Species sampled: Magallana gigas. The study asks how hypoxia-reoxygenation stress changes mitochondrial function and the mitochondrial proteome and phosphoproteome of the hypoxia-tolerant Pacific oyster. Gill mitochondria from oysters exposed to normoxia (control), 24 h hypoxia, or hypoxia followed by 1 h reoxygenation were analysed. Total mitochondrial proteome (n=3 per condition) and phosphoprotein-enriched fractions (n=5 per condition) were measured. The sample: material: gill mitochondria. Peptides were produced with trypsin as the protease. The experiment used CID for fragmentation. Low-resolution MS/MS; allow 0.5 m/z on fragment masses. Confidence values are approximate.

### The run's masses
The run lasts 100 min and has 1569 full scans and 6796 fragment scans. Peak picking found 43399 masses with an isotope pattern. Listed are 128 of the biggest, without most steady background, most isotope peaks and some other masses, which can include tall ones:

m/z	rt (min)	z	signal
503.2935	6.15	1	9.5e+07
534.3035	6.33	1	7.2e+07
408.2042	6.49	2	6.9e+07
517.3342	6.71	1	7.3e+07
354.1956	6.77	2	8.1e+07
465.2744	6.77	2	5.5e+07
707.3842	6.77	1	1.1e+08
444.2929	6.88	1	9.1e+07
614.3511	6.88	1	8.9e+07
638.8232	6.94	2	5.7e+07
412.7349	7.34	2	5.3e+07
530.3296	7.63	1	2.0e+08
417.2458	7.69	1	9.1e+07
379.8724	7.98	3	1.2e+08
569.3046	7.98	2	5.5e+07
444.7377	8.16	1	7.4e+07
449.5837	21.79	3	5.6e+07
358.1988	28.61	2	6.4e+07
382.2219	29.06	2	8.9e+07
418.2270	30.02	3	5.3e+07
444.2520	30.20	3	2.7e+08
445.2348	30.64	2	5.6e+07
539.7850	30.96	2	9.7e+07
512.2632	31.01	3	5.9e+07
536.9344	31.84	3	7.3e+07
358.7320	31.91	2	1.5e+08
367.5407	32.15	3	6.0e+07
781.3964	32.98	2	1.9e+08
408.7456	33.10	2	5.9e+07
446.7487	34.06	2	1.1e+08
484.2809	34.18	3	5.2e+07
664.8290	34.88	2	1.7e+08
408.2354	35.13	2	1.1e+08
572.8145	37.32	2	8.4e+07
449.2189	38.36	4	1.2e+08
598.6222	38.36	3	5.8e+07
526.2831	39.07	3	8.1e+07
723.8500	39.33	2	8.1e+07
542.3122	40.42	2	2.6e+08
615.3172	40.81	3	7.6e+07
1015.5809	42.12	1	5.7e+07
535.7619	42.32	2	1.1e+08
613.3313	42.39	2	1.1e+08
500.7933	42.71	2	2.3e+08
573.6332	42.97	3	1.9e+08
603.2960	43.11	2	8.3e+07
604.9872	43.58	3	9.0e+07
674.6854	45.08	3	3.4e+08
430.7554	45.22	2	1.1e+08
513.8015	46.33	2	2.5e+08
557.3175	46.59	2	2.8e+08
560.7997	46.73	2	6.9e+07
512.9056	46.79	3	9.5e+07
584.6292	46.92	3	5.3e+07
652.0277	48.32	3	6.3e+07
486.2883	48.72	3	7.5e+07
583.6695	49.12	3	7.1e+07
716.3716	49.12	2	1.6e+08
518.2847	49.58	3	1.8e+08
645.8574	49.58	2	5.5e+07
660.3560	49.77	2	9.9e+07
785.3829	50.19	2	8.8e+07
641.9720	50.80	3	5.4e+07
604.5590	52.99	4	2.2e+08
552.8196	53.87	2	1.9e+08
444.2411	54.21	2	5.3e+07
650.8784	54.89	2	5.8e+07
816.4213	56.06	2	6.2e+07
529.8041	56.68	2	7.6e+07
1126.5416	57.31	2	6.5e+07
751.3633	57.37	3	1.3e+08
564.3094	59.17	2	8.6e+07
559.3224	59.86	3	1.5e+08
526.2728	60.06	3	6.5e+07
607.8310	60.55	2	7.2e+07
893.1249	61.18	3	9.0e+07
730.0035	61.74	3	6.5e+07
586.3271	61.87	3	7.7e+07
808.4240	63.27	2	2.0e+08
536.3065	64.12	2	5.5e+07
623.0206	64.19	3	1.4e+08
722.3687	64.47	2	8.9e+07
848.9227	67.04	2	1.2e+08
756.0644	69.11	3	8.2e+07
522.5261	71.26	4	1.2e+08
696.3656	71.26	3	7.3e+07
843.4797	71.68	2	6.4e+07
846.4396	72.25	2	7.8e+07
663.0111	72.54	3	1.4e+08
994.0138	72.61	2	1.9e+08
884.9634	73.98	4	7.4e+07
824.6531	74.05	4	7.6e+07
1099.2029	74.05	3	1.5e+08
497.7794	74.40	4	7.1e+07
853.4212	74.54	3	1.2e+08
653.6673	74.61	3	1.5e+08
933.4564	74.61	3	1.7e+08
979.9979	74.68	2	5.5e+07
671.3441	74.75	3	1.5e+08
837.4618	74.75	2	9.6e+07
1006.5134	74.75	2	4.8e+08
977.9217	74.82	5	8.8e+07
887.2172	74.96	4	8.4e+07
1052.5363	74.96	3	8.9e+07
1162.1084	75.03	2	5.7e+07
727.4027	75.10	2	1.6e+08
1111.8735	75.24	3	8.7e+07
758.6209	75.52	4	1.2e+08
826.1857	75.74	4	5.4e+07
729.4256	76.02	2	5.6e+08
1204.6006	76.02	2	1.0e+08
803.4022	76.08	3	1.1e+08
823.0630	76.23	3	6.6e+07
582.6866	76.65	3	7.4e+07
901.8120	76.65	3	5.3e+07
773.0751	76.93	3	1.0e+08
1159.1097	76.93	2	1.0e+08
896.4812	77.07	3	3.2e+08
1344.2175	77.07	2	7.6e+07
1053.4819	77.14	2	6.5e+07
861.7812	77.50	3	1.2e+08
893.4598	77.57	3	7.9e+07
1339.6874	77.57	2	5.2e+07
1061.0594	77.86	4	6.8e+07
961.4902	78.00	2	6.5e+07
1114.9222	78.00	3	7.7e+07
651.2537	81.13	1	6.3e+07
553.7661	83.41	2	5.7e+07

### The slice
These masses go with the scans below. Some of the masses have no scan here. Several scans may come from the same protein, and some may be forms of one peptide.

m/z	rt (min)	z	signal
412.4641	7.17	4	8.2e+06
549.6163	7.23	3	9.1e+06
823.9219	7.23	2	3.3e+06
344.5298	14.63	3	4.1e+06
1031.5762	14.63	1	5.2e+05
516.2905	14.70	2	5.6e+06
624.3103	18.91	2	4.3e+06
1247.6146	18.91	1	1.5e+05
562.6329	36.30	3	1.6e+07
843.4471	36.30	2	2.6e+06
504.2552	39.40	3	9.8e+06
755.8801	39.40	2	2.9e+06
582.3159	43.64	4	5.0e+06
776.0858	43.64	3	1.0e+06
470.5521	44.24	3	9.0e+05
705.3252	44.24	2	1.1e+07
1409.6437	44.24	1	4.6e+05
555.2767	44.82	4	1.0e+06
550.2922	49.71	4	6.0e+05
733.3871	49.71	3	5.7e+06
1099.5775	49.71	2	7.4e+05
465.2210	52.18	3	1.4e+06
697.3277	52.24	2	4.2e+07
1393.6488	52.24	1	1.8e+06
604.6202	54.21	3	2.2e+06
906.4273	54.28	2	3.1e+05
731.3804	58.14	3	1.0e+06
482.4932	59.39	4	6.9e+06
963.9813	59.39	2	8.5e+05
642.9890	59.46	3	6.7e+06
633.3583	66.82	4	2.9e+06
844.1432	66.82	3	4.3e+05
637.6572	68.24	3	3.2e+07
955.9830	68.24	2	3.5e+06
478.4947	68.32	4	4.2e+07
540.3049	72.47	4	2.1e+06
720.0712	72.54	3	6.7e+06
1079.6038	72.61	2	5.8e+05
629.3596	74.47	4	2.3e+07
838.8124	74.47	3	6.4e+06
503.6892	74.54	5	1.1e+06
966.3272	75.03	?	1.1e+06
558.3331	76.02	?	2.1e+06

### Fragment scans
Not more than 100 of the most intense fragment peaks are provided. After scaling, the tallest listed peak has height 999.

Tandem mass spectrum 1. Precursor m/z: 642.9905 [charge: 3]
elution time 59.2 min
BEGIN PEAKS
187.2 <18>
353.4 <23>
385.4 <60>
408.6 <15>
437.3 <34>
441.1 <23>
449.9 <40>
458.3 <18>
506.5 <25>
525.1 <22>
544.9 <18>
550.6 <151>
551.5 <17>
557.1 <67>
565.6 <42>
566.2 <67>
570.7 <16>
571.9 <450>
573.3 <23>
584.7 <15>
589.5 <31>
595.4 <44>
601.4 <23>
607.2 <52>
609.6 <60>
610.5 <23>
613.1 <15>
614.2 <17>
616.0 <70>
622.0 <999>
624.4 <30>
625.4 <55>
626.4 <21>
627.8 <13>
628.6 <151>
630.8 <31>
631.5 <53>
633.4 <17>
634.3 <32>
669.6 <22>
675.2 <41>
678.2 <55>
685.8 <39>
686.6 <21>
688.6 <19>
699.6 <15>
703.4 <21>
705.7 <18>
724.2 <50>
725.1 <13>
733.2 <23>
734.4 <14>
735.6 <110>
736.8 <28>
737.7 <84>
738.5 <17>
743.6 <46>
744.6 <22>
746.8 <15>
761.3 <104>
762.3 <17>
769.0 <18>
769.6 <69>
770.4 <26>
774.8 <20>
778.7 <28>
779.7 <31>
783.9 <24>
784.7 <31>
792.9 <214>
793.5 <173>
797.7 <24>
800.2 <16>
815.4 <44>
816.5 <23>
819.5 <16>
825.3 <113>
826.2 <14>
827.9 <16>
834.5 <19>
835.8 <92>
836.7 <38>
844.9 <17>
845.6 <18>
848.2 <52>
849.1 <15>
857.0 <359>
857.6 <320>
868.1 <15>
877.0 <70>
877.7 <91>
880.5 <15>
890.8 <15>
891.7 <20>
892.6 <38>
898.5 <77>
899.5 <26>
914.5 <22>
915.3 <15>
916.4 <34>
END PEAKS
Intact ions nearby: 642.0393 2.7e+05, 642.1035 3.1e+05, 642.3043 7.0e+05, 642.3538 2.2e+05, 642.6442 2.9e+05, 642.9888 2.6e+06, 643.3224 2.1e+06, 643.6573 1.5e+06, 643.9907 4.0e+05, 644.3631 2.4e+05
Matched peaks:
571.9,y14(3+)
857.0,y14(2+)
792.9,y13(2+)
735.6,y12(2+)
815.4,b7
916.4,b8
437.3,y3
573.3,b5
816.5,b7+i
Putative peptide: TLKDDLETIEGM(+15.99)KFDR
Certainty: almost certain
Source protein: Heat shock protein 60 (A0A8W8MC43, Magallana gigas)

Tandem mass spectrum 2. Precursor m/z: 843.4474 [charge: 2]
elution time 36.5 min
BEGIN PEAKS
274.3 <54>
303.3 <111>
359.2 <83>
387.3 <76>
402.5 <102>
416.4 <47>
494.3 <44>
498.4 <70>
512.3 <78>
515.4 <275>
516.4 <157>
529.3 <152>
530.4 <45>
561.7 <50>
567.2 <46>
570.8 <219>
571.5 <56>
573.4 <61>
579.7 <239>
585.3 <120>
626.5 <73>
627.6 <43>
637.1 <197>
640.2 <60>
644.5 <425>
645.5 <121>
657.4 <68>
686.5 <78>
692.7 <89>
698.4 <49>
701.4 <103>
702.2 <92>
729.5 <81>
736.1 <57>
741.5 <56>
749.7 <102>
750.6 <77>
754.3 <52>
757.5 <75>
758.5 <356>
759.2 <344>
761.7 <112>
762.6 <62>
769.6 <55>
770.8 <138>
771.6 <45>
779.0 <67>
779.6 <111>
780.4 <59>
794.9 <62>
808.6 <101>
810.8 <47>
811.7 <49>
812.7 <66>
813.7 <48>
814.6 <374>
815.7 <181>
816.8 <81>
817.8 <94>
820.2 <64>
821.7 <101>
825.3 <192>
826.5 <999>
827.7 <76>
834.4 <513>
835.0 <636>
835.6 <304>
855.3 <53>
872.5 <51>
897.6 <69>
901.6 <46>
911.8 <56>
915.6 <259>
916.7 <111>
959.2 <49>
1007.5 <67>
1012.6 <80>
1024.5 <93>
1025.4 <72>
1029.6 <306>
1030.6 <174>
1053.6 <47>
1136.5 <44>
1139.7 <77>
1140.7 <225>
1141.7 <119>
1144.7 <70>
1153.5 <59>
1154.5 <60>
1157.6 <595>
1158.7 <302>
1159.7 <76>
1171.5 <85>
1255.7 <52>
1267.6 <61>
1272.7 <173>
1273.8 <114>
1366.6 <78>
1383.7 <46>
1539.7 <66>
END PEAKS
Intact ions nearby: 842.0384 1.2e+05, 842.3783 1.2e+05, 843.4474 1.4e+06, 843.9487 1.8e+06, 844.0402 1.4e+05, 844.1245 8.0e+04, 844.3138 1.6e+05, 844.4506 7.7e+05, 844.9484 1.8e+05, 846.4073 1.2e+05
Matched peaks:
1157.6,y10
834.4,parent-H2O(2+)
644.5,y5
814.6,y7
758.5,y13(2+)
1029.6,y9
1158.7,y10+i
515.4,y4
915.6,y8
579.7,y10(2+)
1140.7,y10-NH3
637.1,y11(2+)
815.7,y7+i
1030.6,y9+i
1272.7,y11
529.3,b5
645.5,y5+i
1141.7,y10-NH3+i
1273.8,y11+i
303.3,y2
916.7,y8+i
701.4,y12(2+)
402.5,y3
1024.5,b10-H2O
1171.5,b11
1012.6,y9-NH3
512.3,b5-NH3
1366.6,b13-NH3
1139.7,y10-H2O
757.5,y6
626.5,y5-H2O
498.4,y4-NH3
897.6,y8-H2O
657.4,b6
1539.7,b14
1267.6,b12-NH3
1154.5,b11-NH3
640.2,b6-NH3
1153.5,b11-H2O
855.3,b8-NH3
1255.7,y11-NH3
754.3,b7-NH3
872.5,b8
530.4,b5+i
Putative peptide: GLNEDQNTGIEIVRK
Certainty: almost certain
Source protein: Heat shock protein 60 (A0A8W8MC43, Magallana gigas)

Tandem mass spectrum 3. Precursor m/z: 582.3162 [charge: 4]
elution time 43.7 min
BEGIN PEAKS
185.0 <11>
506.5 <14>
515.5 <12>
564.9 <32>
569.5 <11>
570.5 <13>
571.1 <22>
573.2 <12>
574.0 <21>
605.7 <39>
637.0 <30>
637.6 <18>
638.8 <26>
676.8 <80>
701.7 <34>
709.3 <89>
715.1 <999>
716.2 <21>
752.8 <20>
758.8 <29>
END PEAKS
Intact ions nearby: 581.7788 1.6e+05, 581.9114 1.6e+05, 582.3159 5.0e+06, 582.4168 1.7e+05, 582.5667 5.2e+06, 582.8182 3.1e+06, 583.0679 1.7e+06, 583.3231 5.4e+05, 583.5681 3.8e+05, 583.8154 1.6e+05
Relative to scan 2, this peptide measures about 640.36 Da heavier. Recurring here: that scan's y11(2+), y12(2+) and y13(2+).
Matched peaks:
715.1,y19(3+)
605.7,y16(3+)
701.7,y12(2+)
637.0,y11(2+)
758.8,y13(2+)
Putative peptide: ALDNVKGLNEDQNTGIEIVRK
Certainty: highly likely
Source protein: Heat shock protein 60 (A0A8W8MC43, Magallana gigas)

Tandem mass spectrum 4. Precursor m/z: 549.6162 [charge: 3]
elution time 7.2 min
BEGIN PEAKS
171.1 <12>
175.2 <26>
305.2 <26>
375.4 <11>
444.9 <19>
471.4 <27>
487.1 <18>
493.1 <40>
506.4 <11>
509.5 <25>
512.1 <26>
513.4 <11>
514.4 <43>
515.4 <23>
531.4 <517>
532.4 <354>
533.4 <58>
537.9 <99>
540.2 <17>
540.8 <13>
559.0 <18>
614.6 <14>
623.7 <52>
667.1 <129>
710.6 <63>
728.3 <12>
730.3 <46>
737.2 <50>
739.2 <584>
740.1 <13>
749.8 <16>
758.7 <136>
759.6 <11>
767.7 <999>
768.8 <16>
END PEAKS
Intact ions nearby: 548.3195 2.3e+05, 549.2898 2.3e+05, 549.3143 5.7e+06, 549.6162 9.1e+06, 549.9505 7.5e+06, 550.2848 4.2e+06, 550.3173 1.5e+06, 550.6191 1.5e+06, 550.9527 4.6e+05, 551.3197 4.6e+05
Matched peaks:
767.7,y14(2+)
739.2,y13(2+)
531.4,b6
758.7,y14-H2O(2+) or y14-NH3(2+)
667.1,y11(2+)
710.6,y12(2+)
623.7,y10(2+)
737.2,b14(2+)
493.1,y13(3+)
175.2,y1
512.1,y14(3+)
509.5,y8(2+)
Putative peptide: IGGSSEVEVNEKKDR
Certainty: almost certain
Source protein: Heat shock protein 60 (A0A8W8MC43, Magallana gigas)

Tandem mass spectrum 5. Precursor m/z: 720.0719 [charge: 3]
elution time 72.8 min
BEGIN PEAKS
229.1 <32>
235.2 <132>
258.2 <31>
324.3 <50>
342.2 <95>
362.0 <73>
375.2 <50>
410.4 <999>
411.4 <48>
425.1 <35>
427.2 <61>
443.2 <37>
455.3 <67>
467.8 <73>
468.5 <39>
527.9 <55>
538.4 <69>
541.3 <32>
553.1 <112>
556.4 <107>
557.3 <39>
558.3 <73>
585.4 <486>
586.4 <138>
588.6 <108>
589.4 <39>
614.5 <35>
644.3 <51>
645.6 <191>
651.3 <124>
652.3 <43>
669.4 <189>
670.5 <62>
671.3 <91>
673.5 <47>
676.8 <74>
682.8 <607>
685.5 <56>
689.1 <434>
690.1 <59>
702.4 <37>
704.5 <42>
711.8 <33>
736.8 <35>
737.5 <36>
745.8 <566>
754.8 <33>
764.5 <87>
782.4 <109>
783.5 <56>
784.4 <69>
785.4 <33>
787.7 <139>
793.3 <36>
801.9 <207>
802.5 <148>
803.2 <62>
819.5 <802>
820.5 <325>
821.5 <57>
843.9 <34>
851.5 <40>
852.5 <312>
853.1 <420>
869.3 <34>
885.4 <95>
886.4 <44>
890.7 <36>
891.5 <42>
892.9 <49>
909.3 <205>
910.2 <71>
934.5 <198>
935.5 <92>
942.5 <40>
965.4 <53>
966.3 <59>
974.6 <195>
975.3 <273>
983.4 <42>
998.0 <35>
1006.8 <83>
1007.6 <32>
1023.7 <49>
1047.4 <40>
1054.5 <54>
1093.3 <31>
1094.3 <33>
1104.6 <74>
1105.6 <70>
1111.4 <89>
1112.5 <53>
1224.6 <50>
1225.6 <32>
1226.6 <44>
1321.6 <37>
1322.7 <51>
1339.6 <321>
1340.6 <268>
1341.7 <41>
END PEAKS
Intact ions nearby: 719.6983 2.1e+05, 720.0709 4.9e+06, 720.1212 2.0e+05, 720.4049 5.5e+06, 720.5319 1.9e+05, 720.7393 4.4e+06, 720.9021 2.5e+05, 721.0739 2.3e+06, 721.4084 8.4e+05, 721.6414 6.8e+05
Matched peaks:
410.4,y7(2+)
819.5,y7
682.8,y19(3+)
745.8,y14(2+)
585.4,y5
689.1,y13(2+)
820.5,y7+i
852.5,y16(2+)
801.9,y15(2+)
909.3,y17(2+)
934.5,y8
974.6,y18(2+)
645.6,y12(2+)
669.4,b6
787.7,b15(2+)
586.4,y5+i
553.1,y10(2+)
782.4,b7
588.6,y11(2+)
556.4,b5 or b11(2+)
342.2,b3
935.5,y8+i
764.5,b7-H2O
1006.8,b19(2+)
1104.6,y10
455.3,b4
783.5,b7+i
1054.5,b10
375.2,y3
1224.6,b12
851.5,b8-H2O
1225.6,b12+i
258.2,y2-H2O
Putative peptide: LPMLTIISNAGLDPHPIVEK
Certainty: almost certain
Source protein: Heat shock protein 60 (A0A8W8MC43, Magallana gigas)

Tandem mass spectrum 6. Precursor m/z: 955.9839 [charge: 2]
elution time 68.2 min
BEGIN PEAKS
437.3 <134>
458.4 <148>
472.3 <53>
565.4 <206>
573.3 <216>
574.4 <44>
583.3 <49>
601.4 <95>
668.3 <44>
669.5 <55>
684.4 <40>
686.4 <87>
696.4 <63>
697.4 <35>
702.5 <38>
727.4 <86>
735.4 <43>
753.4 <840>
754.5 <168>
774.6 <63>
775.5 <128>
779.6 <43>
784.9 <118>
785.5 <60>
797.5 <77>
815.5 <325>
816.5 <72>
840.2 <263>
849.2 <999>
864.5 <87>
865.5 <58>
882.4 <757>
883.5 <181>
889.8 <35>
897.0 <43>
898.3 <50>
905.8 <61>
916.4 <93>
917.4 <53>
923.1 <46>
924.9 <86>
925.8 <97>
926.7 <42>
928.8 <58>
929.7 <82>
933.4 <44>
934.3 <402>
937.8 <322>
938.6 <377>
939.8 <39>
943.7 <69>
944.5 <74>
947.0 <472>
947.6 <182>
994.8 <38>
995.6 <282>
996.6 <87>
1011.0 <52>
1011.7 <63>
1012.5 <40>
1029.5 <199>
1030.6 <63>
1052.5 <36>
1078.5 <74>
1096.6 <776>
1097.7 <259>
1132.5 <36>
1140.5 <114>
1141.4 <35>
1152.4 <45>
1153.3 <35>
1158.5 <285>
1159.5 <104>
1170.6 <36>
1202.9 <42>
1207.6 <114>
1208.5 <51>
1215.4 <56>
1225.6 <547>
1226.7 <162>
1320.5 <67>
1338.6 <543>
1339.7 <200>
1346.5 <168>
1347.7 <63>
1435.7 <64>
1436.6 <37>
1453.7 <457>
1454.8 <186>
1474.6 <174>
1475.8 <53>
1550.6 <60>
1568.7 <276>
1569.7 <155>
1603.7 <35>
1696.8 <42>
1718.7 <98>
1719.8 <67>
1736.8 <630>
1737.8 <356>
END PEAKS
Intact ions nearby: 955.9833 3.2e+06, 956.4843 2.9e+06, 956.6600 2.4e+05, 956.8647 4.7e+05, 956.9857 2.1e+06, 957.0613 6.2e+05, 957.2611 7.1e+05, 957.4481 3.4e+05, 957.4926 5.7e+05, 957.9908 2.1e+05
Relative to scan 1, this peptide measures about 16.00 Da lighter. Recurring here: that scan's b5, b7, b8 and y3. Shifted by that mass, divided by the ion's charge: that scan's y12(2+) to 727.4, y13(2+) to 784.9, y14(2+) to 849.2.
Matched peaks:
849.2,y14(2+)
753.4,y6
1096.6,y9
882.4,y7
1736.8,b15
1225.6,y10
1338.6,y11
947.0,parent-H2O(2+)
1453.7,y12
1737.8,b15+i
815.5,b7
1158.5,b10
995.6,y8
1568.7,y13
1097.7,y9+i
573.3,b5
565.4,y4
1339.7,y11+i
1029.5,b9
1454.8,y12+i
883.5,y7+i
1474.6,b13
754.5,y6+i
1226.7,y10+i
1569.7,y13+i
458.4,b4
437.3,y3
784.9,y13(2+)
1207.6,y10-H2O
1159.5,b10+i
916.4,b8
686.4,b6
864.5,y7-H2O
996.6,y8+i
727.4,y12(2+)
797.5,b7-H2O
1078.5,y9-H2O
816.5,b7+i
1435.7,y12-H2O
1030.6,b9+i
1011.7,b9-H2O
696.4,y5
917.4,b8+i
1475.8,b13+i
574.4,b5+i
668.3,b6-H2O
735.4,y6-H2O
1696.8,y14
697.4,y5+i
Putative peptide: TLKDDLETIEGMKFDR
Certainty: almost certain
Source protein: Heat shock protein 60 (A0A8W8MC43, Magallana gigas)

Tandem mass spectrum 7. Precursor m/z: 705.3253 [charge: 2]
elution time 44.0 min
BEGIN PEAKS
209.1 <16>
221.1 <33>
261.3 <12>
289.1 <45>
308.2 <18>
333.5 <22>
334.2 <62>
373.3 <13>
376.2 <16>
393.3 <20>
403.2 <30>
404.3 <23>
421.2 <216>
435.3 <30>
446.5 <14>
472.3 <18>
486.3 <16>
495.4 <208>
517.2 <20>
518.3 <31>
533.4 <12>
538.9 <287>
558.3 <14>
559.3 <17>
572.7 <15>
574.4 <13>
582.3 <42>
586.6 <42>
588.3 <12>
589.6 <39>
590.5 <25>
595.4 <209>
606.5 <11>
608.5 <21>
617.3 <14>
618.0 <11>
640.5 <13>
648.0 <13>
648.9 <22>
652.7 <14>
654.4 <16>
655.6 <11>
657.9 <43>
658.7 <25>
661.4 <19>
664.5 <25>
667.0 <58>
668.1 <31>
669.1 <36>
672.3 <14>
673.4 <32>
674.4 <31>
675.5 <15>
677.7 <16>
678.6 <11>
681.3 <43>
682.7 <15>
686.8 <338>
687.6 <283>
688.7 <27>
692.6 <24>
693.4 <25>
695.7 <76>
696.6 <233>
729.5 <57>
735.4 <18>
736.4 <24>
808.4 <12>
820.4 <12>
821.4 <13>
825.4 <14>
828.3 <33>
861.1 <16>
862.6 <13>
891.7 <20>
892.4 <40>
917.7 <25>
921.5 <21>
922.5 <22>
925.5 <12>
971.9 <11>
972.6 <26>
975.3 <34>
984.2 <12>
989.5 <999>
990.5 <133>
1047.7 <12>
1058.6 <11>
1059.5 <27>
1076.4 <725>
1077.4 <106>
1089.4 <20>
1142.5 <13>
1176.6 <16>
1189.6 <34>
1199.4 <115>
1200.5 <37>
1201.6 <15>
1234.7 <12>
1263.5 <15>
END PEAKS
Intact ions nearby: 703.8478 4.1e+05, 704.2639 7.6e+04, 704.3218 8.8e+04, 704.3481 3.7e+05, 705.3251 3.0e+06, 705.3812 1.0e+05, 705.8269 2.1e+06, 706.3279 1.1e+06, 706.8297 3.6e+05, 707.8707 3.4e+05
Matched peaks:
989.5,y8
1076.4,y9
538.9,y9(2+)
696.6,parent-H2O(2+)
421.2,b4
595.4,y10(2+)
495.4,y8(2+)
990.5,y8+i
1077.4,y9+i
334.2,b3
729.5,y6
681.3,b6
582.3,y5
892.4,y7
1189.6,y10
828.3,b7
221.1,b2
518.3,b5
403.2,b4-H2O
435.3,y4
1059.5,y9-NH3
393.3,a4
Putative peptide: GYISPYFM(+15.99)NSSK
Certainty: almost certain
Source protein: Heat shock protein 60 (A0A8W8MC43, Magallana gigas)

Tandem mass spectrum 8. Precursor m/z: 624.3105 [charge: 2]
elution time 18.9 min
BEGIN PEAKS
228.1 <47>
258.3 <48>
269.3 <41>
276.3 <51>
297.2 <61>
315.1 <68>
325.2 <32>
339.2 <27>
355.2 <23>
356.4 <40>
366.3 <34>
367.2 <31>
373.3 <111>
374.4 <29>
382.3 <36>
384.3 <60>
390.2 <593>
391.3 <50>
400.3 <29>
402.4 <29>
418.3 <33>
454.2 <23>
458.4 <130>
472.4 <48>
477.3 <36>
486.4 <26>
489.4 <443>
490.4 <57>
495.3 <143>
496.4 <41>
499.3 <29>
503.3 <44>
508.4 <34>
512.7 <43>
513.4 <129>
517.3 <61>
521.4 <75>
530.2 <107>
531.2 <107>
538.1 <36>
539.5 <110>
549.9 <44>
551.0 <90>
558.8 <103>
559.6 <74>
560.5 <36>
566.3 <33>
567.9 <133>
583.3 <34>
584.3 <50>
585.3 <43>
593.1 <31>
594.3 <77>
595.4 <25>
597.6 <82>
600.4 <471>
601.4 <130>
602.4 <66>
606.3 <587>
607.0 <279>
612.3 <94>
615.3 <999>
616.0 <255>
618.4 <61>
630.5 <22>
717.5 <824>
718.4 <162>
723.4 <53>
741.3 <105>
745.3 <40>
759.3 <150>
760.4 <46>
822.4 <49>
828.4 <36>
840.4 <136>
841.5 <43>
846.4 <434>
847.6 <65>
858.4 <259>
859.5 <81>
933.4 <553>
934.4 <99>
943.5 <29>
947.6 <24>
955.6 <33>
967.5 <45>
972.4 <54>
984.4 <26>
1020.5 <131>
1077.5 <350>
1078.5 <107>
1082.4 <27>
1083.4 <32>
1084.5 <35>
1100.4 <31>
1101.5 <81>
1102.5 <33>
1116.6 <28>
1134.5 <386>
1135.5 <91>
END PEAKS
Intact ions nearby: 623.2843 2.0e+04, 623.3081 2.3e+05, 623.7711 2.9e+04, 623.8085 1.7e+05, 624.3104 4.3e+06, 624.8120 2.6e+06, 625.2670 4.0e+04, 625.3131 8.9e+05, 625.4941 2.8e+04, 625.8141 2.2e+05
Matched peaks:
615.3,parent-H2O(2+)
717.5,y6
390.2,y3
933.4,y8
489.4,y4
846.4,y7
1134.5,y11
1077.5,y10
858.4,b9
718.4,y6+i
759.3,b8
840.4,b9-H2O
567.9,y11(2+)
1020.5,y9
458.4,y8-H2O(2+)
373.3,y3-NH3
539.5,y10(2+)
530.2,y10-H2O(2+)
1078.5,y10+i
741.3,b8-H2O
558.8,y11-H2O(2+)
934.4,y8+i
612.3,b7-H2O
1135.5,y11+i
859.5,b9+i
1101.5,b11
315.1,b4
847.6,y7+i
297.2,b4-H2O
618.4,y5
490.4,y4+i
972.4,b10
276.3,y2
391.3,y3+i
228.1,b3
760.4,b8+i
841.5,b9-H2O+i
828.4,y7-H2O
1084.5,b11-NH3
1102.5,b11+i
374.4,y3-NH3+i
1116.6,y11-H2O
630.5,b7
Putative peptide: IGGSSEVEVNEK
Certainty: almost certain
Source protein: Heat shock protein 60 (A0A8W8MC43, Magallana gigas)

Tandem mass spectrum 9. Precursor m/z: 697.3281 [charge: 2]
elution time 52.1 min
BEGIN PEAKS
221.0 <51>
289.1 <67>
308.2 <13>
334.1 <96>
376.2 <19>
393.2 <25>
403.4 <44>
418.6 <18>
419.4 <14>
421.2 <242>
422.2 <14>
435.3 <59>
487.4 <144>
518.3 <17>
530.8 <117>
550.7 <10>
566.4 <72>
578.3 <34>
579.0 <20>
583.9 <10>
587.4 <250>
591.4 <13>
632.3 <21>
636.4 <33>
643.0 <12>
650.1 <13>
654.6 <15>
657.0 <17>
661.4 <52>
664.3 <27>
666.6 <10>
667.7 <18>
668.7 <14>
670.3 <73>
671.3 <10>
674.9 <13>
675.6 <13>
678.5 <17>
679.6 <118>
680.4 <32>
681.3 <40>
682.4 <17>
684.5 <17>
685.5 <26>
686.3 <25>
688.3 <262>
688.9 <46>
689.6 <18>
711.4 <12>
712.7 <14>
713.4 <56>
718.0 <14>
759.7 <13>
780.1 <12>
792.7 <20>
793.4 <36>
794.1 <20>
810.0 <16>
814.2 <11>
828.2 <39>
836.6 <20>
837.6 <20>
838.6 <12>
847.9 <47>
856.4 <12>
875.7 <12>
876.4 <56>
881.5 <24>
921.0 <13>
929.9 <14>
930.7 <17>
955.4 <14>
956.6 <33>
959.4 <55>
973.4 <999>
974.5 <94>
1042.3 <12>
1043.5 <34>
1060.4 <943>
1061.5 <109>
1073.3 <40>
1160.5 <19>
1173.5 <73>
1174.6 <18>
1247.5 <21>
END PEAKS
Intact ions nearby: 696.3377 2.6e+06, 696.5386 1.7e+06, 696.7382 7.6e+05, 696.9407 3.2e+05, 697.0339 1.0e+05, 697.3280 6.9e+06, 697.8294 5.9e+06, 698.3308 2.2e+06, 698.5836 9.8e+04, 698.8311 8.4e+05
Relative to scan 7, the neutral mass is about 15.99 Da lighter. The peaks in common include scan 7's b2, b3, b4, b6 and y4. Moved by the same mass, divided by the ion's charge: scan 7's y6 to 713.4, y7 to 876.4, y8 to 973.4, y8(2+) to 487.4, y9 to 1060.4.
Matched peaks:
973.4,y8
1060.4,y9
688.3,parent-H2O(2+)
587.4,y10(2+)
421.2,b4
487.4,y8(2+)
530.8,y9(2+)
1061.5,y9+i
334.1,b3
974.5,y8+i
1173.5,y10
435.3,y4
713.4,y6
876.4,y7
959.4,b8
221.0,b2
681.3,b6
664.3,b6-NH3
393.2,a4
1247.5,b11
1174.6,y10+i
682.4,b6+i
422.2,b4+i
Putative peptide: GYISPYFMNSSK
Certainty: almost certain
Source protein: Heat shock protein 60 (A0A8W8MC43, Magallana gigas)

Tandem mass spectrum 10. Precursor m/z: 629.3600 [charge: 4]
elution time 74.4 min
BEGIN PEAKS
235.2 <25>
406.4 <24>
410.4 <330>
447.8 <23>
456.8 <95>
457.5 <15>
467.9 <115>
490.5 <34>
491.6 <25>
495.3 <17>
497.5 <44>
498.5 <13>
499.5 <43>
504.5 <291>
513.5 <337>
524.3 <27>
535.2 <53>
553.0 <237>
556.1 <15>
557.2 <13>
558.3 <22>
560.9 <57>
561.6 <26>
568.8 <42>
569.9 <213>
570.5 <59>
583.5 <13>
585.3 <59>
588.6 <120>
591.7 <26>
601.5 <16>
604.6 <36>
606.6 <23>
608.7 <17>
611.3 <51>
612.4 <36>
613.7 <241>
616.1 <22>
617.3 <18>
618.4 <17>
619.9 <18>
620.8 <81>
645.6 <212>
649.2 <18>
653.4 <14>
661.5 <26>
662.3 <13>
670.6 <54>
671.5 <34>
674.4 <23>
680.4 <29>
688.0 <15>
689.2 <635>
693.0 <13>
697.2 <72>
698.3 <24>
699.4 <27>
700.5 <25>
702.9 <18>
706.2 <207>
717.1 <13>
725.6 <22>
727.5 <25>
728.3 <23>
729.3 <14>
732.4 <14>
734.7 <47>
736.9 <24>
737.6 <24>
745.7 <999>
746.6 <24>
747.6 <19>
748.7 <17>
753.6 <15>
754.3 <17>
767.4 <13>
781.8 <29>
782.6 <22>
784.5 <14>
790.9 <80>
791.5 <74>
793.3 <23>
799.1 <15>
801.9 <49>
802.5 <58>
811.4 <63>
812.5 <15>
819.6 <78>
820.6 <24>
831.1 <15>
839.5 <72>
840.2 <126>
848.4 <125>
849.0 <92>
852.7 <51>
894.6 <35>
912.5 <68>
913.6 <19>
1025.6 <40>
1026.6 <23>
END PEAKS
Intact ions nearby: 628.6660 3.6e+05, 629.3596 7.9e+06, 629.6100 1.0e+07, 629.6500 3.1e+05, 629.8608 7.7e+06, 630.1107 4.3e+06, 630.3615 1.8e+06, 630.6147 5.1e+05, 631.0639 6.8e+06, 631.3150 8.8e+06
Compared with scan 5, this peptide measures about 356.22 Da heavier. The peaks in common include scan 5's y5, y7(2+), y10(2+), y11(2+), y12(2+), y13(2+), y14(2+) and y15(2+). Shifted by that mass: scan 5's b4 to 811.4 (b7 here), b6 to 1025.6 (b9 here).
Matched peaks:
745.7,y14(2+)
689.2,y13(2+)
513.5,b9(2+)
410.4,y7(2+)
504.5,b9-H2O(2+)
613.7,b11(2+)
553.0,y10(2+)
569.9,b10(2+)
645.6,y12(2+)
706.2,b13(2+)
848.4,b16(2+)
588.6,y11(2+)
467.9,y8(2+)
456.8,b8(2+)
912.5,b8
811.4,b7
585.3,y5
801.9,y15(2+)
1025.6,b9
894.6,b8-H2O
1026.6,b9+i
913.6,b8+i
812.5,b7+i
Putative peptide: SLRLPMLTIISNAGLDPHPIVEK
Certainty: almost certain
Source protein: Heat shock protein 60 (A0A8W8MC43, Magallana gigas)

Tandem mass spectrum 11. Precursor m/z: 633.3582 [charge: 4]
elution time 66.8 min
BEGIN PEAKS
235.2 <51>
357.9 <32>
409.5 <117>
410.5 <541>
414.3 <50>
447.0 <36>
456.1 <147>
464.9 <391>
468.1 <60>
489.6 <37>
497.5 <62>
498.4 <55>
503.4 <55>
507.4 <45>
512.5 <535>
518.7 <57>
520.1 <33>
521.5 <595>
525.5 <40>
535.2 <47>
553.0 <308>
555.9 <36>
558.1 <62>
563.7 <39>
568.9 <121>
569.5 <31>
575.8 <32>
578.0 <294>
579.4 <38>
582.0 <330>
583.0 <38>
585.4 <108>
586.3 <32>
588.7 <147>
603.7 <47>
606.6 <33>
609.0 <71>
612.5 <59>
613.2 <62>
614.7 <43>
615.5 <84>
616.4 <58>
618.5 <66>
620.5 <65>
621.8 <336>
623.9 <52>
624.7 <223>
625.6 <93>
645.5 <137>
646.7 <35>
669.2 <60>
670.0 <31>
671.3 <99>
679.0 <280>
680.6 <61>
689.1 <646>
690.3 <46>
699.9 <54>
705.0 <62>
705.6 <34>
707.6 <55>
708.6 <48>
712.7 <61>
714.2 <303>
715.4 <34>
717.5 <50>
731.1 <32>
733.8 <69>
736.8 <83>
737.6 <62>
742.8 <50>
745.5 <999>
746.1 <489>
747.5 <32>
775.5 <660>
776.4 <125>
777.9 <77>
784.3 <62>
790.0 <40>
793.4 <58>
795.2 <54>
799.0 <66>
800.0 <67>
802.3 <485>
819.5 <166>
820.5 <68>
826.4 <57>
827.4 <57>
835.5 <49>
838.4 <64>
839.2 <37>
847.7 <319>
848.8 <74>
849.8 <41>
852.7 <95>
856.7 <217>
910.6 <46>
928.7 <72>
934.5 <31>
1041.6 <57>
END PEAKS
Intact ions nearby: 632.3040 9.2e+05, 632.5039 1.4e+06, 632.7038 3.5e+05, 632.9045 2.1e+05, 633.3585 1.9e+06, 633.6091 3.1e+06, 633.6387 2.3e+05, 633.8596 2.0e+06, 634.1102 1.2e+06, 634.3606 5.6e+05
Against scan 10, this peptide measures about 15.99 Da heavier. Recurring here: that scan's y5, y7(2+), y10(2+), y11(2+), y12(2+), y13(2+), y14(2+) and y15(2+). Shifted by that mass, divided by the ion's charge: scan 10's b8(2+) to 464.9, b9 to 1041.6, b9(2+) to 521.5, b10(2+) to 578.0, b11(2+) to 621.8.
Matched peaks:
745.5,y14(2+)
689.1,y13(2+)
521.5,b9(2+)
410.5,y7(2+)
802.3,y15(2+)
464.9,b8(2+)
621.8,b11(2+)
847.7,b16-H2O(2+)
553.0,y10(2+)
714.2,b13(2+)
578.0,b10(2+)
856.7,b16(2+)
819.5,y7
588.7,y11(2+)
645.5,y12(2+)
568.9,y16(3+) or b10-H2O(2+)
585.4,y5
852.7,y16(2+)
820.5,y7+i
1041.6,b9
586.3,y5+i
934.5,y8
Putative peptide: SLRLPM(+15.99)LTIISNAGLDPHPIVEK
Certainty: almost certain
Source protein: Heat shock protein 60 (A0A8W8MC43, Magallana gigas)

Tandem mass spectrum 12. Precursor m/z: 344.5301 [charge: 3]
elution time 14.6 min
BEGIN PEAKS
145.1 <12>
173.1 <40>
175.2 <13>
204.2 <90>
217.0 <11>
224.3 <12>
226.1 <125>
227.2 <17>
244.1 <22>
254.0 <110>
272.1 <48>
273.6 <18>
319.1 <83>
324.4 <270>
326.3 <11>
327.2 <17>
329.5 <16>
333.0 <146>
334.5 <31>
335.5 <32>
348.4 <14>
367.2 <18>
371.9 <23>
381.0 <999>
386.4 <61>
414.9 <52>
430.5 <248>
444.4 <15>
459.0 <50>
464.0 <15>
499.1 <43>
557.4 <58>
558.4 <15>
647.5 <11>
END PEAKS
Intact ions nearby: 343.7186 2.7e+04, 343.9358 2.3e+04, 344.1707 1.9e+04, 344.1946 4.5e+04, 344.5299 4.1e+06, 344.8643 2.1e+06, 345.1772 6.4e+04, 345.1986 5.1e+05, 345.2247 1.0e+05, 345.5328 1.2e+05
Matched peaks:
381.0,y7(2+)
324.4,y6(2+)
430.5,y8(2+)
254.0,b3-H2O
204.2,y2
319.1,y3
414.9,b8(2+)
459.0,y9(2+)
272.1,b3
173.1,b2
371.9,y7-H2O(2+)
Putative peptide: DGVITVKDGK
Certainty: almost certain
Source protein: Heat shock protein 60 (A0A8W8MC43, Magallana gigas)

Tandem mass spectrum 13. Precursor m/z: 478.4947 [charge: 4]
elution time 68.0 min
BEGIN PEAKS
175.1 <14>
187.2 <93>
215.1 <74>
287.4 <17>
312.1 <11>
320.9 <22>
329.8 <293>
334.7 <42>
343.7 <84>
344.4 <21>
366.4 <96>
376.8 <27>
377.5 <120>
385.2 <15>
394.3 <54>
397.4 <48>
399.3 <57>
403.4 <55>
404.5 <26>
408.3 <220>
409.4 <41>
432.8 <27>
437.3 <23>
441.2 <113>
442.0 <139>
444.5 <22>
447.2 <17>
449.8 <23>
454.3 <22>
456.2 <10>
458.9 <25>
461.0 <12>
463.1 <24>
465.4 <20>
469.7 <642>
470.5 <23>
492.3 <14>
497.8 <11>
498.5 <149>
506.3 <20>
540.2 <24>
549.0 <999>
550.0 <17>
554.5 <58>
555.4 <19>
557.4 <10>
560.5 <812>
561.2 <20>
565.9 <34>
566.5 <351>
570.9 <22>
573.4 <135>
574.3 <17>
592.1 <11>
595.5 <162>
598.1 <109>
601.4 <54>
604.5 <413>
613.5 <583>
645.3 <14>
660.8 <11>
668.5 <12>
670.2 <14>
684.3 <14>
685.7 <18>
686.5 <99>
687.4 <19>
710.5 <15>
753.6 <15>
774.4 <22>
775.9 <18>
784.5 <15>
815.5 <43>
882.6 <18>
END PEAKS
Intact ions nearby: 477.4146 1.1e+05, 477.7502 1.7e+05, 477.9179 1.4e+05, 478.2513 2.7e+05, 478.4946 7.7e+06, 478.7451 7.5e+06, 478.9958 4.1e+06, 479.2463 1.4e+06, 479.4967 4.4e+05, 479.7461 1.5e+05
Same neutral mass as scan 6, at another charge and at about the same time. Shared peaks include scan 6's b5, b6, b7 and y3.
Matched peaks:
549.0,y9(2+)
613.5,y10(2+)
566.5,y14(3+)
408.3,b7(2+)
498.5,y8(2+)
442.0,y7(2+)
573.4,b5
377.5,y6(2+)
441.2,b4-NH3 or y11-H2O(3+)
686.5,b6
366.4,y9(3+)
187.2,a2
215.1,b2
815.5,b7
458.9,b8(2+)
437.3,y3
687.4,b6+i
574.3,b5+i
Putative peptide: TLKDDLETIEGMKFDR
Certainty: almost certain
Source protein: Heat shock protein 60 (A0A8W8MC43, Magallana gigas)

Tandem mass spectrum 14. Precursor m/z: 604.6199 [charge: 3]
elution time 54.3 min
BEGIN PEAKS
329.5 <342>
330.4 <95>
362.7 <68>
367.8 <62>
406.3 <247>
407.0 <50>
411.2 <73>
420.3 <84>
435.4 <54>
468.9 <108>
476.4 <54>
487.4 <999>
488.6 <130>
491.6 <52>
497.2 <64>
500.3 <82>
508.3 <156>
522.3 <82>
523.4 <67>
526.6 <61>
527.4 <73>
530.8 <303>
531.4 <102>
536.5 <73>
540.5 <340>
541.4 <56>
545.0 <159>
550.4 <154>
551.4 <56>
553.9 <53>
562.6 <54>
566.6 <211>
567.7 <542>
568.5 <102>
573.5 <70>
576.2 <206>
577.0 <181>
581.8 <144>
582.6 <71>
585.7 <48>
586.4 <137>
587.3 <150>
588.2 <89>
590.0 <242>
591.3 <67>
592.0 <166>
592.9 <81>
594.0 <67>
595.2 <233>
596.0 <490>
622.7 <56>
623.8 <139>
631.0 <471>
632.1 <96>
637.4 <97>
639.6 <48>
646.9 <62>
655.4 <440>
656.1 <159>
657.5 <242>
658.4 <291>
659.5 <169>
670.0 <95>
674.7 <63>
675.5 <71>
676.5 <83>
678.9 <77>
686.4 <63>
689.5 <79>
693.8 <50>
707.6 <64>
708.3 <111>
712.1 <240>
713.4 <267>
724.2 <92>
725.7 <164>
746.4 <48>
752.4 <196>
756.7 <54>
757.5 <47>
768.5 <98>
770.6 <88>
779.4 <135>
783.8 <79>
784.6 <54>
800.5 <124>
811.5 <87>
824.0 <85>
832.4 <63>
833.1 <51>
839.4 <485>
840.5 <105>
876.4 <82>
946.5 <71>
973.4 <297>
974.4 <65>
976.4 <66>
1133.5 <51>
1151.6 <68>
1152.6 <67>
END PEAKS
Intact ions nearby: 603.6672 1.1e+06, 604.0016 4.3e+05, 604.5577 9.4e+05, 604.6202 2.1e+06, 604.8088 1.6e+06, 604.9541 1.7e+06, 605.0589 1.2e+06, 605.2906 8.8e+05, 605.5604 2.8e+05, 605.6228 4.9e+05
Against scan 9, the neutral mass is about 418.20 Da heavier. Shared peaks include scan 9's y4, y6, y7, y8, y8(2+), y9(2+) and y10(2+). Shifted by that mass: scan 9's b3 to 752.4 (b6 here), b4 to 839.4 (b7 here).
Matched peaks:
487.4,y8(2+)
839.4,b7
530.8,y9(2+)
973.4,y8
713.4,y6
752.4,b6
550.4,b9(2+)
587.3,y10(2+)
623.8,b10(2+)
468.9,b8(2+)
840.5,b7+i
420.3,b7(2+)
876.4,y7
689.5,b11(2+)
974.4,y8+i
435.4,y4
746.4,b12(2+)
Putative peptide: FDRGYISPYFMNSSK
Certainty: almost certain
Source protein: Heat shock protein 60 (A0A8W8MC43, Magallana gigas)

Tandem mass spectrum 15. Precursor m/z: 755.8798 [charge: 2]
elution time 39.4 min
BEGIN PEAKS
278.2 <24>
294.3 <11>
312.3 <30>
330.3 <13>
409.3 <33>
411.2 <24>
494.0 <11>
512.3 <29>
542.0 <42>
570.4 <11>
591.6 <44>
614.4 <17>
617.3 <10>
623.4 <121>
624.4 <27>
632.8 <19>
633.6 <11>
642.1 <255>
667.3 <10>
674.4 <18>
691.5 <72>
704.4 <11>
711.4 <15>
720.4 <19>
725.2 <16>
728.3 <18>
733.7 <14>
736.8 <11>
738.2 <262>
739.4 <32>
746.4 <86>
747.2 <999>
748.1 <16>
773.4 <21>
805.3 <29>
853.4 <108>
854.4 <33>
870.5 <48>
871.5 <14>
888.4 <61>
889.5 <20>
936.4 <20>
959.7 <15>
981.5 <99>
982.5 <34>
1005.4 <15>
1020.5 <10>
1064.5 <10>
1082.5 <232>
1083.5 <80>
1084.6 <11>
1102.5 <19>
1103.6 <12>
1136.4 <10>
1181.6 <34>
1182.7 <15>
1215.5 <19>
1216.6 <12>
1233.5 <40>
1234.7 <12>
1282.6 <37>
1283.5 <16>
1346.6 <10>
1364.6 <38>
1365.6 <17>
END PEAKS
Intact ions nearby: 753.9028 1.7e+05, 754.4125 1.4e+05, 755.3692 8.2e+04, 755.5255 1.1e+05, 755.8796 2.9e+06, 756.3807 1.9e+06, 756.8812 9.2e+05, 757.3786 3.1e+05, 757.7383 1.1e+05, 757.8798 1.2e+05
Matched peaks:
747.2,parent-H2O(2+)
738.2,y6
642.1,y11(2+)
1082.5,y9
623.4,y5
853.4,y7
981.5,y8
1083.5,y9+i
691.5,y12(2+)
888.4,b8
870.5,b8-H2O
591.6,y10(2+)
542.0,y9(2+)
1233.5,b11
1364.6,b12
1282.6,y11
1181.6,y10
982.5,y8+i
409.3,y3
854.4,y7+i
739.4,y6+i
512.3,b5-H2O
624.4,y5+i
278.2,y2
411.2,b4-H2O
773.4,b7
889.5,b8+i
1365.6,b12+i
1283.5,y11+i
1182.7,y10+i
871.5,b8-H2O+i
1234.7,b11+i
Putative peptide: EVTVTKDDTLMMK
Certainty: almost certain
Source protein: Heat shock protein 60 (A0A8W8MC43, Magallana gigas)

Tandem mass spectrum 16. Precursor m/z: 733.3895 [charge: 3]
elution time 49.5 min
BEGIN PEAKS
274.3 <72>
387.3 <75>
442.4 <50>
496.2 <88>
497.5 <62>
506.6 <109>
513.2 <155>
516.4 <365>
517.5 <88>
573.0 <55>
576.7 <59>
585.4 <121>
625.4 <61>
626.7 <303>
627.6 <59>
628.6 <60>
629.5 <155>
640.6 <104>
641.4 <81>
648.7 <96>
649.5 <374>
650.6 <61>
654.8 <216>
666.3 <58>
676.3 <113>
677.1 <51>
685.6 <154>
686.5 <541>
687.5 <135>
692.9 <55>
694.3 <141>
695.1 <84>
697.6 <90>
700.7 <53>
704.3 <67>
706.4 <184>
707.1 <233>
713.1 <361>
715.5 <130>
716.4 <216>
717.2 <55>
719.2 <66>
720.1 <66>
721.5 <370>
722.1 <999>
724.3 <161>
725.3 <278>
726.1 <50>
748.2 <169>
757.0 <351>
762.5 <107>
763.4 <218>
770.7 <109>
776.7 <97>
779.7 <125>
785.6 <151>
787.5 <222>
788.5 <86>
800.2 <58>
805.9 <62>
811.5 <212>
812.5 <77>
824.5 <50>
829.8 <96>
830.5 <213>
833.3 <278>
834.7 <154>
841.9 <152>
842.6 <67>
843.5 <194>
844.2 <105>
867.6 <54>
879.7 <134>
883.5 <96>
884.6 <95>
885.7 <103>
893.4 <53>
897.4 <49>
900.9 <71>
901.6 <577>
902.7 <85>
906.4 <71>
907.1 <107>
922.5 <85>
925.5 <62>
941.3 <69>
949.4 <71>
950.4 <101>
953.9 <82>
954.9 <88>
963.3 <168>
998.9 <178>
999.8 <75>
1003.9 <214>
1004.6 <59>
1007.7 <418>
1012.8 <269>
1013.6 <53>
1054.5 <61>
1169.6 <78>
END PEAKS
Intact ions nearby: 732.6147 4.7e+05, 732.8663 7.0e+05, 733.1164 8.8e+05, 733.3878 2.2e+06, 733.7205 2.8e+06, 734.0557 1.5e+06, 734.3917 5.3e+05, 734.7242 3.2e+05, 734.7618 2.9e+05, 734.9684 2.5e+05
Matched peaks:
901.6,y8
686.5,y6
1007.7,y18(2+)
649.5,b12(2+)
516.4,y4
757.0,b14(2+)
1012.8,b19(2+)
787.5,y7
811.5,b8
843.5,y15(2+)
706.4,b13(2+)
963.3,b18(2+)
513.2,b5
629.5,y5
841.9,b16(2+)
785.6,b15(2+)
694.3,y12(2+)
687.5,y6+i
779.7,y14(2+)
585.4,b11(2+)
883.5,y8-H2O
697.6,b13-H2O(2+)
496.2,b5-NH3
517.5,y4+i
788.5,y7+i
902.7,y8+i
641.4,b6
1169.6,b11
812.5,b8+i
387.3,y3
274.3,y2
906.4,b17(2+)
925.5,b9
573.0,y10(2+)
Putative peptide: ALDNVKGLNEDQNTGIEIVR
Certainty: almost certain
Source protein: Heat shock protein 60 (A0A8W8MC43, Magallana gigas)

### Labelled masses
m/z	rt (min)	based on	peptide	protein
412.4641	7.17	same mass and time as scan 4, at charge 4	IGGSSEVEVNEKKDR	Heat shock protein 60 (A0A8W8MC43)
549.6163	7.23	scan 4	IGGSSEVEVNEKKDR	Heat shock protein 60 (A0A8W8MC43)
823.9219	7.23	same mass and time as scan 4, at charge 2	IGGSSEVEVNEKKDR	Heat shock protein 60 (A0A8W8MC43)
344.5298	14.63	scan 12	DGVITVKDGK	Heat shock protein 60 (A0A8W8MC43)
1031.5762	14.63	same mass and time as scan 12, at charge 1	DGVITVKDGK	Heat shock protein 60 (A0A8W8MC43)
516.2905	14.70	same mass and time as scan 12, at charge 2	DGVITVKDGK	Heat shock protein 60 (A0A8W8MC43)
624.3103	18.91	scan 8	IGGSSEVEVNEK	Heat shock protein 60 (A0A8W8MC43)
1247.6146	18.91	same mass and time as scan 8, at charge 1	IGGSSEVEVNEK	Heat shock protein 60 (A0A8W8MC43)
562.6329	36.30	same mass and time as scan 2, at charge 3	GLNEDQNTGIEIVRK	Heat shock protein 60 (A0A8W8MC43)
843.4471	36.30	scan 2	GLNEDQNTGIEIVRK	Heat shock protein 60 (A0A8W8MC43)
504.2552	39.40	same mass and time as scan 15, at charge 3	EVTVTKDDTLMMK	Heat shock protein 60 (A0A8W8MC43)
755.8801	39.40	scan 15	EVTVTKDDTLMMK	Heat shock protein 60 (A0A8W8MC43)
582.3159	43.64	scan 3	ALDNVKGLNEDQNTGIEIVRK	Heat shock protein 60 (A0A8W8MC43)
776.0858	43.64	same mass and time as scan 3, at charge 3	ALDNVKGLNEDQNTGIEIVRK	Heat shock protein 60 (A0A8W8MC43)
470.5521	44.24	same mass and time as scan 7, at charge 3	GYISPYFM(+15.99)NSSK	Heat shock protein 60 (A0A8W8MC43)
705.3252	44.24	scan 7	GYISPYFM(+15.99)NSSK	Heat shock protein 60 (A0A8W8MC43)
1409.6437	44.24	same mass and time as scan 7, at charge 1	GYISPYFM(+15.99)NSSK	Heat shock protein 60 (A0A8W8MC43)
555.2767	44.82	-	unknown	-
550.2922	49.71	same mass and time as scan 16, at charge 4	ALDNVKGLNEDQNTGIEIVR	Heat shock protein 60 (A0A8W8MC43)
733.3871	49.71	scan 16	ALDNVKGLNEDQNTGIEIVR	Heat shock protein 60 (A0A8W8MC43)
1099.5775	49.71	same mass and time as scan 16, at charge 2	ALDNVKGLNEDQNTGIEIVR	Heat shock protein 60 (A0A8W8MC43)
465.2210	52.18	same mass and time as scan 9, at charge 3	GYISPYFMNSSK	Heat shock protein 60 (A0A8W8MC43)
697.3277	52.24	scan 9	GYISPYFMNSSK	Heat shock protein 60 (A0A8W8MC43)
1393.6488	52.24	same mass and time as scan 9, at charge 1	GYISPYFMNSSK	Heat shock protein 60 (A0A8W8MC43)
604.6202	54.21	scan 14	FDRGYISPYFMNSSK	Heat shock protein 60 (A0A8W8MC43)
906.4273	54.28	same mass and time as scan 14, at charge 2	FDRGYISPYFMNSSK	Heat shock protein 60 (A0A8W8MC43)
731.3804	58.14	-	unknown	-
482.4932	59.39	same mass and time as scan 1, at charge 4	TLKDDLETIEGM(+15.99)KFDR	Heat shock protein 60 (A0A8W8MC43)
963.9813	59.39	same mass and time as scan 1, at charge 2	TLKDDLETIEGM(+15.99)KFDR	Heat shock protein 60 (A0A8W8MC43)
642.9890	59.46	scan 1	TLKDDLETIEGM(+15.99)KFDR	Heat shock protein 60 (A0A8W8MC43)
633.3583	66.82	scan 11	SLRLPM(+15.99)LTIISNAGLDPHPIVEK	Heat shock protein 60 (A0A8W8MC43)
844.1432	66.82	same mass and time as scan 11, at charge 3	SLRLPM(+15.99)LTIISNAGLDPHPIVEK	Heat shock protein 60 (A0A8W8MC43)
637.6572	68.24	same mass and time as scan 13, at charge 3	TLKDDLETIEGMKFDR	Heat shock protein 60 (A0A8W8MC43)
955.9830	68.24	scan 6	TLKDDLETIEGMKFDR	Heat shock protein 60 (A0A8W8MC43)
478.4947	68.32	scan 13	TLKDDLETIEGMKFDR	Heat shock protein 60 (A0A8W8MC43)
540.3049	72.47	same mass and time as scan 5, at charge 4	LPMLTIISNAGLDPHPIVEK	Heat shock protein 60 (A0A8W8MC43)
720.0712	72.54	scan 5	LPMLTIISNAGLDPHPIVEK	Heat shock protein 60 (A0A8W8MC43)
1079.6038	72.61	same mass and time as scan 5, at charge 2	LPMLTIISNAGLDPHPIVEK	Heat shock protein 60 (A0A8W8MC43)
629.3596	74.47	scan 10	SLRLPMLTIISNAGLDPHPIVEK	Heat shock protein 60 (A0A8W8MC43)
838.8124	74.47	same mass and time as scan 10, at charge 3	SLRLPMLTIISNAGLDPHPIVEK	Heat shock protein 60 (A0A8W8MC43)
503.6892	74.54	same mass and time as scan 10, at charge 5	SLRLPMLTIISNAGLDPHPIVEK	Heat shock protein 60 (A0A8W8MC43)
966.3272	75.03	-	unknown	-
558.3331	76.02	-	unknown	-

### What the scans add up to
- Scans 1, 2, 3, 4, 5, 6, 7, 8, 9, 10, 11, 12, 13, 14, 15 and 16: 12 peptides of Heat shock protein 60 (A0A8W8MC43, Magallana gigas). These scans cover residues 193-230, 344-356, 403-417 and 447-490 of its 570 residues.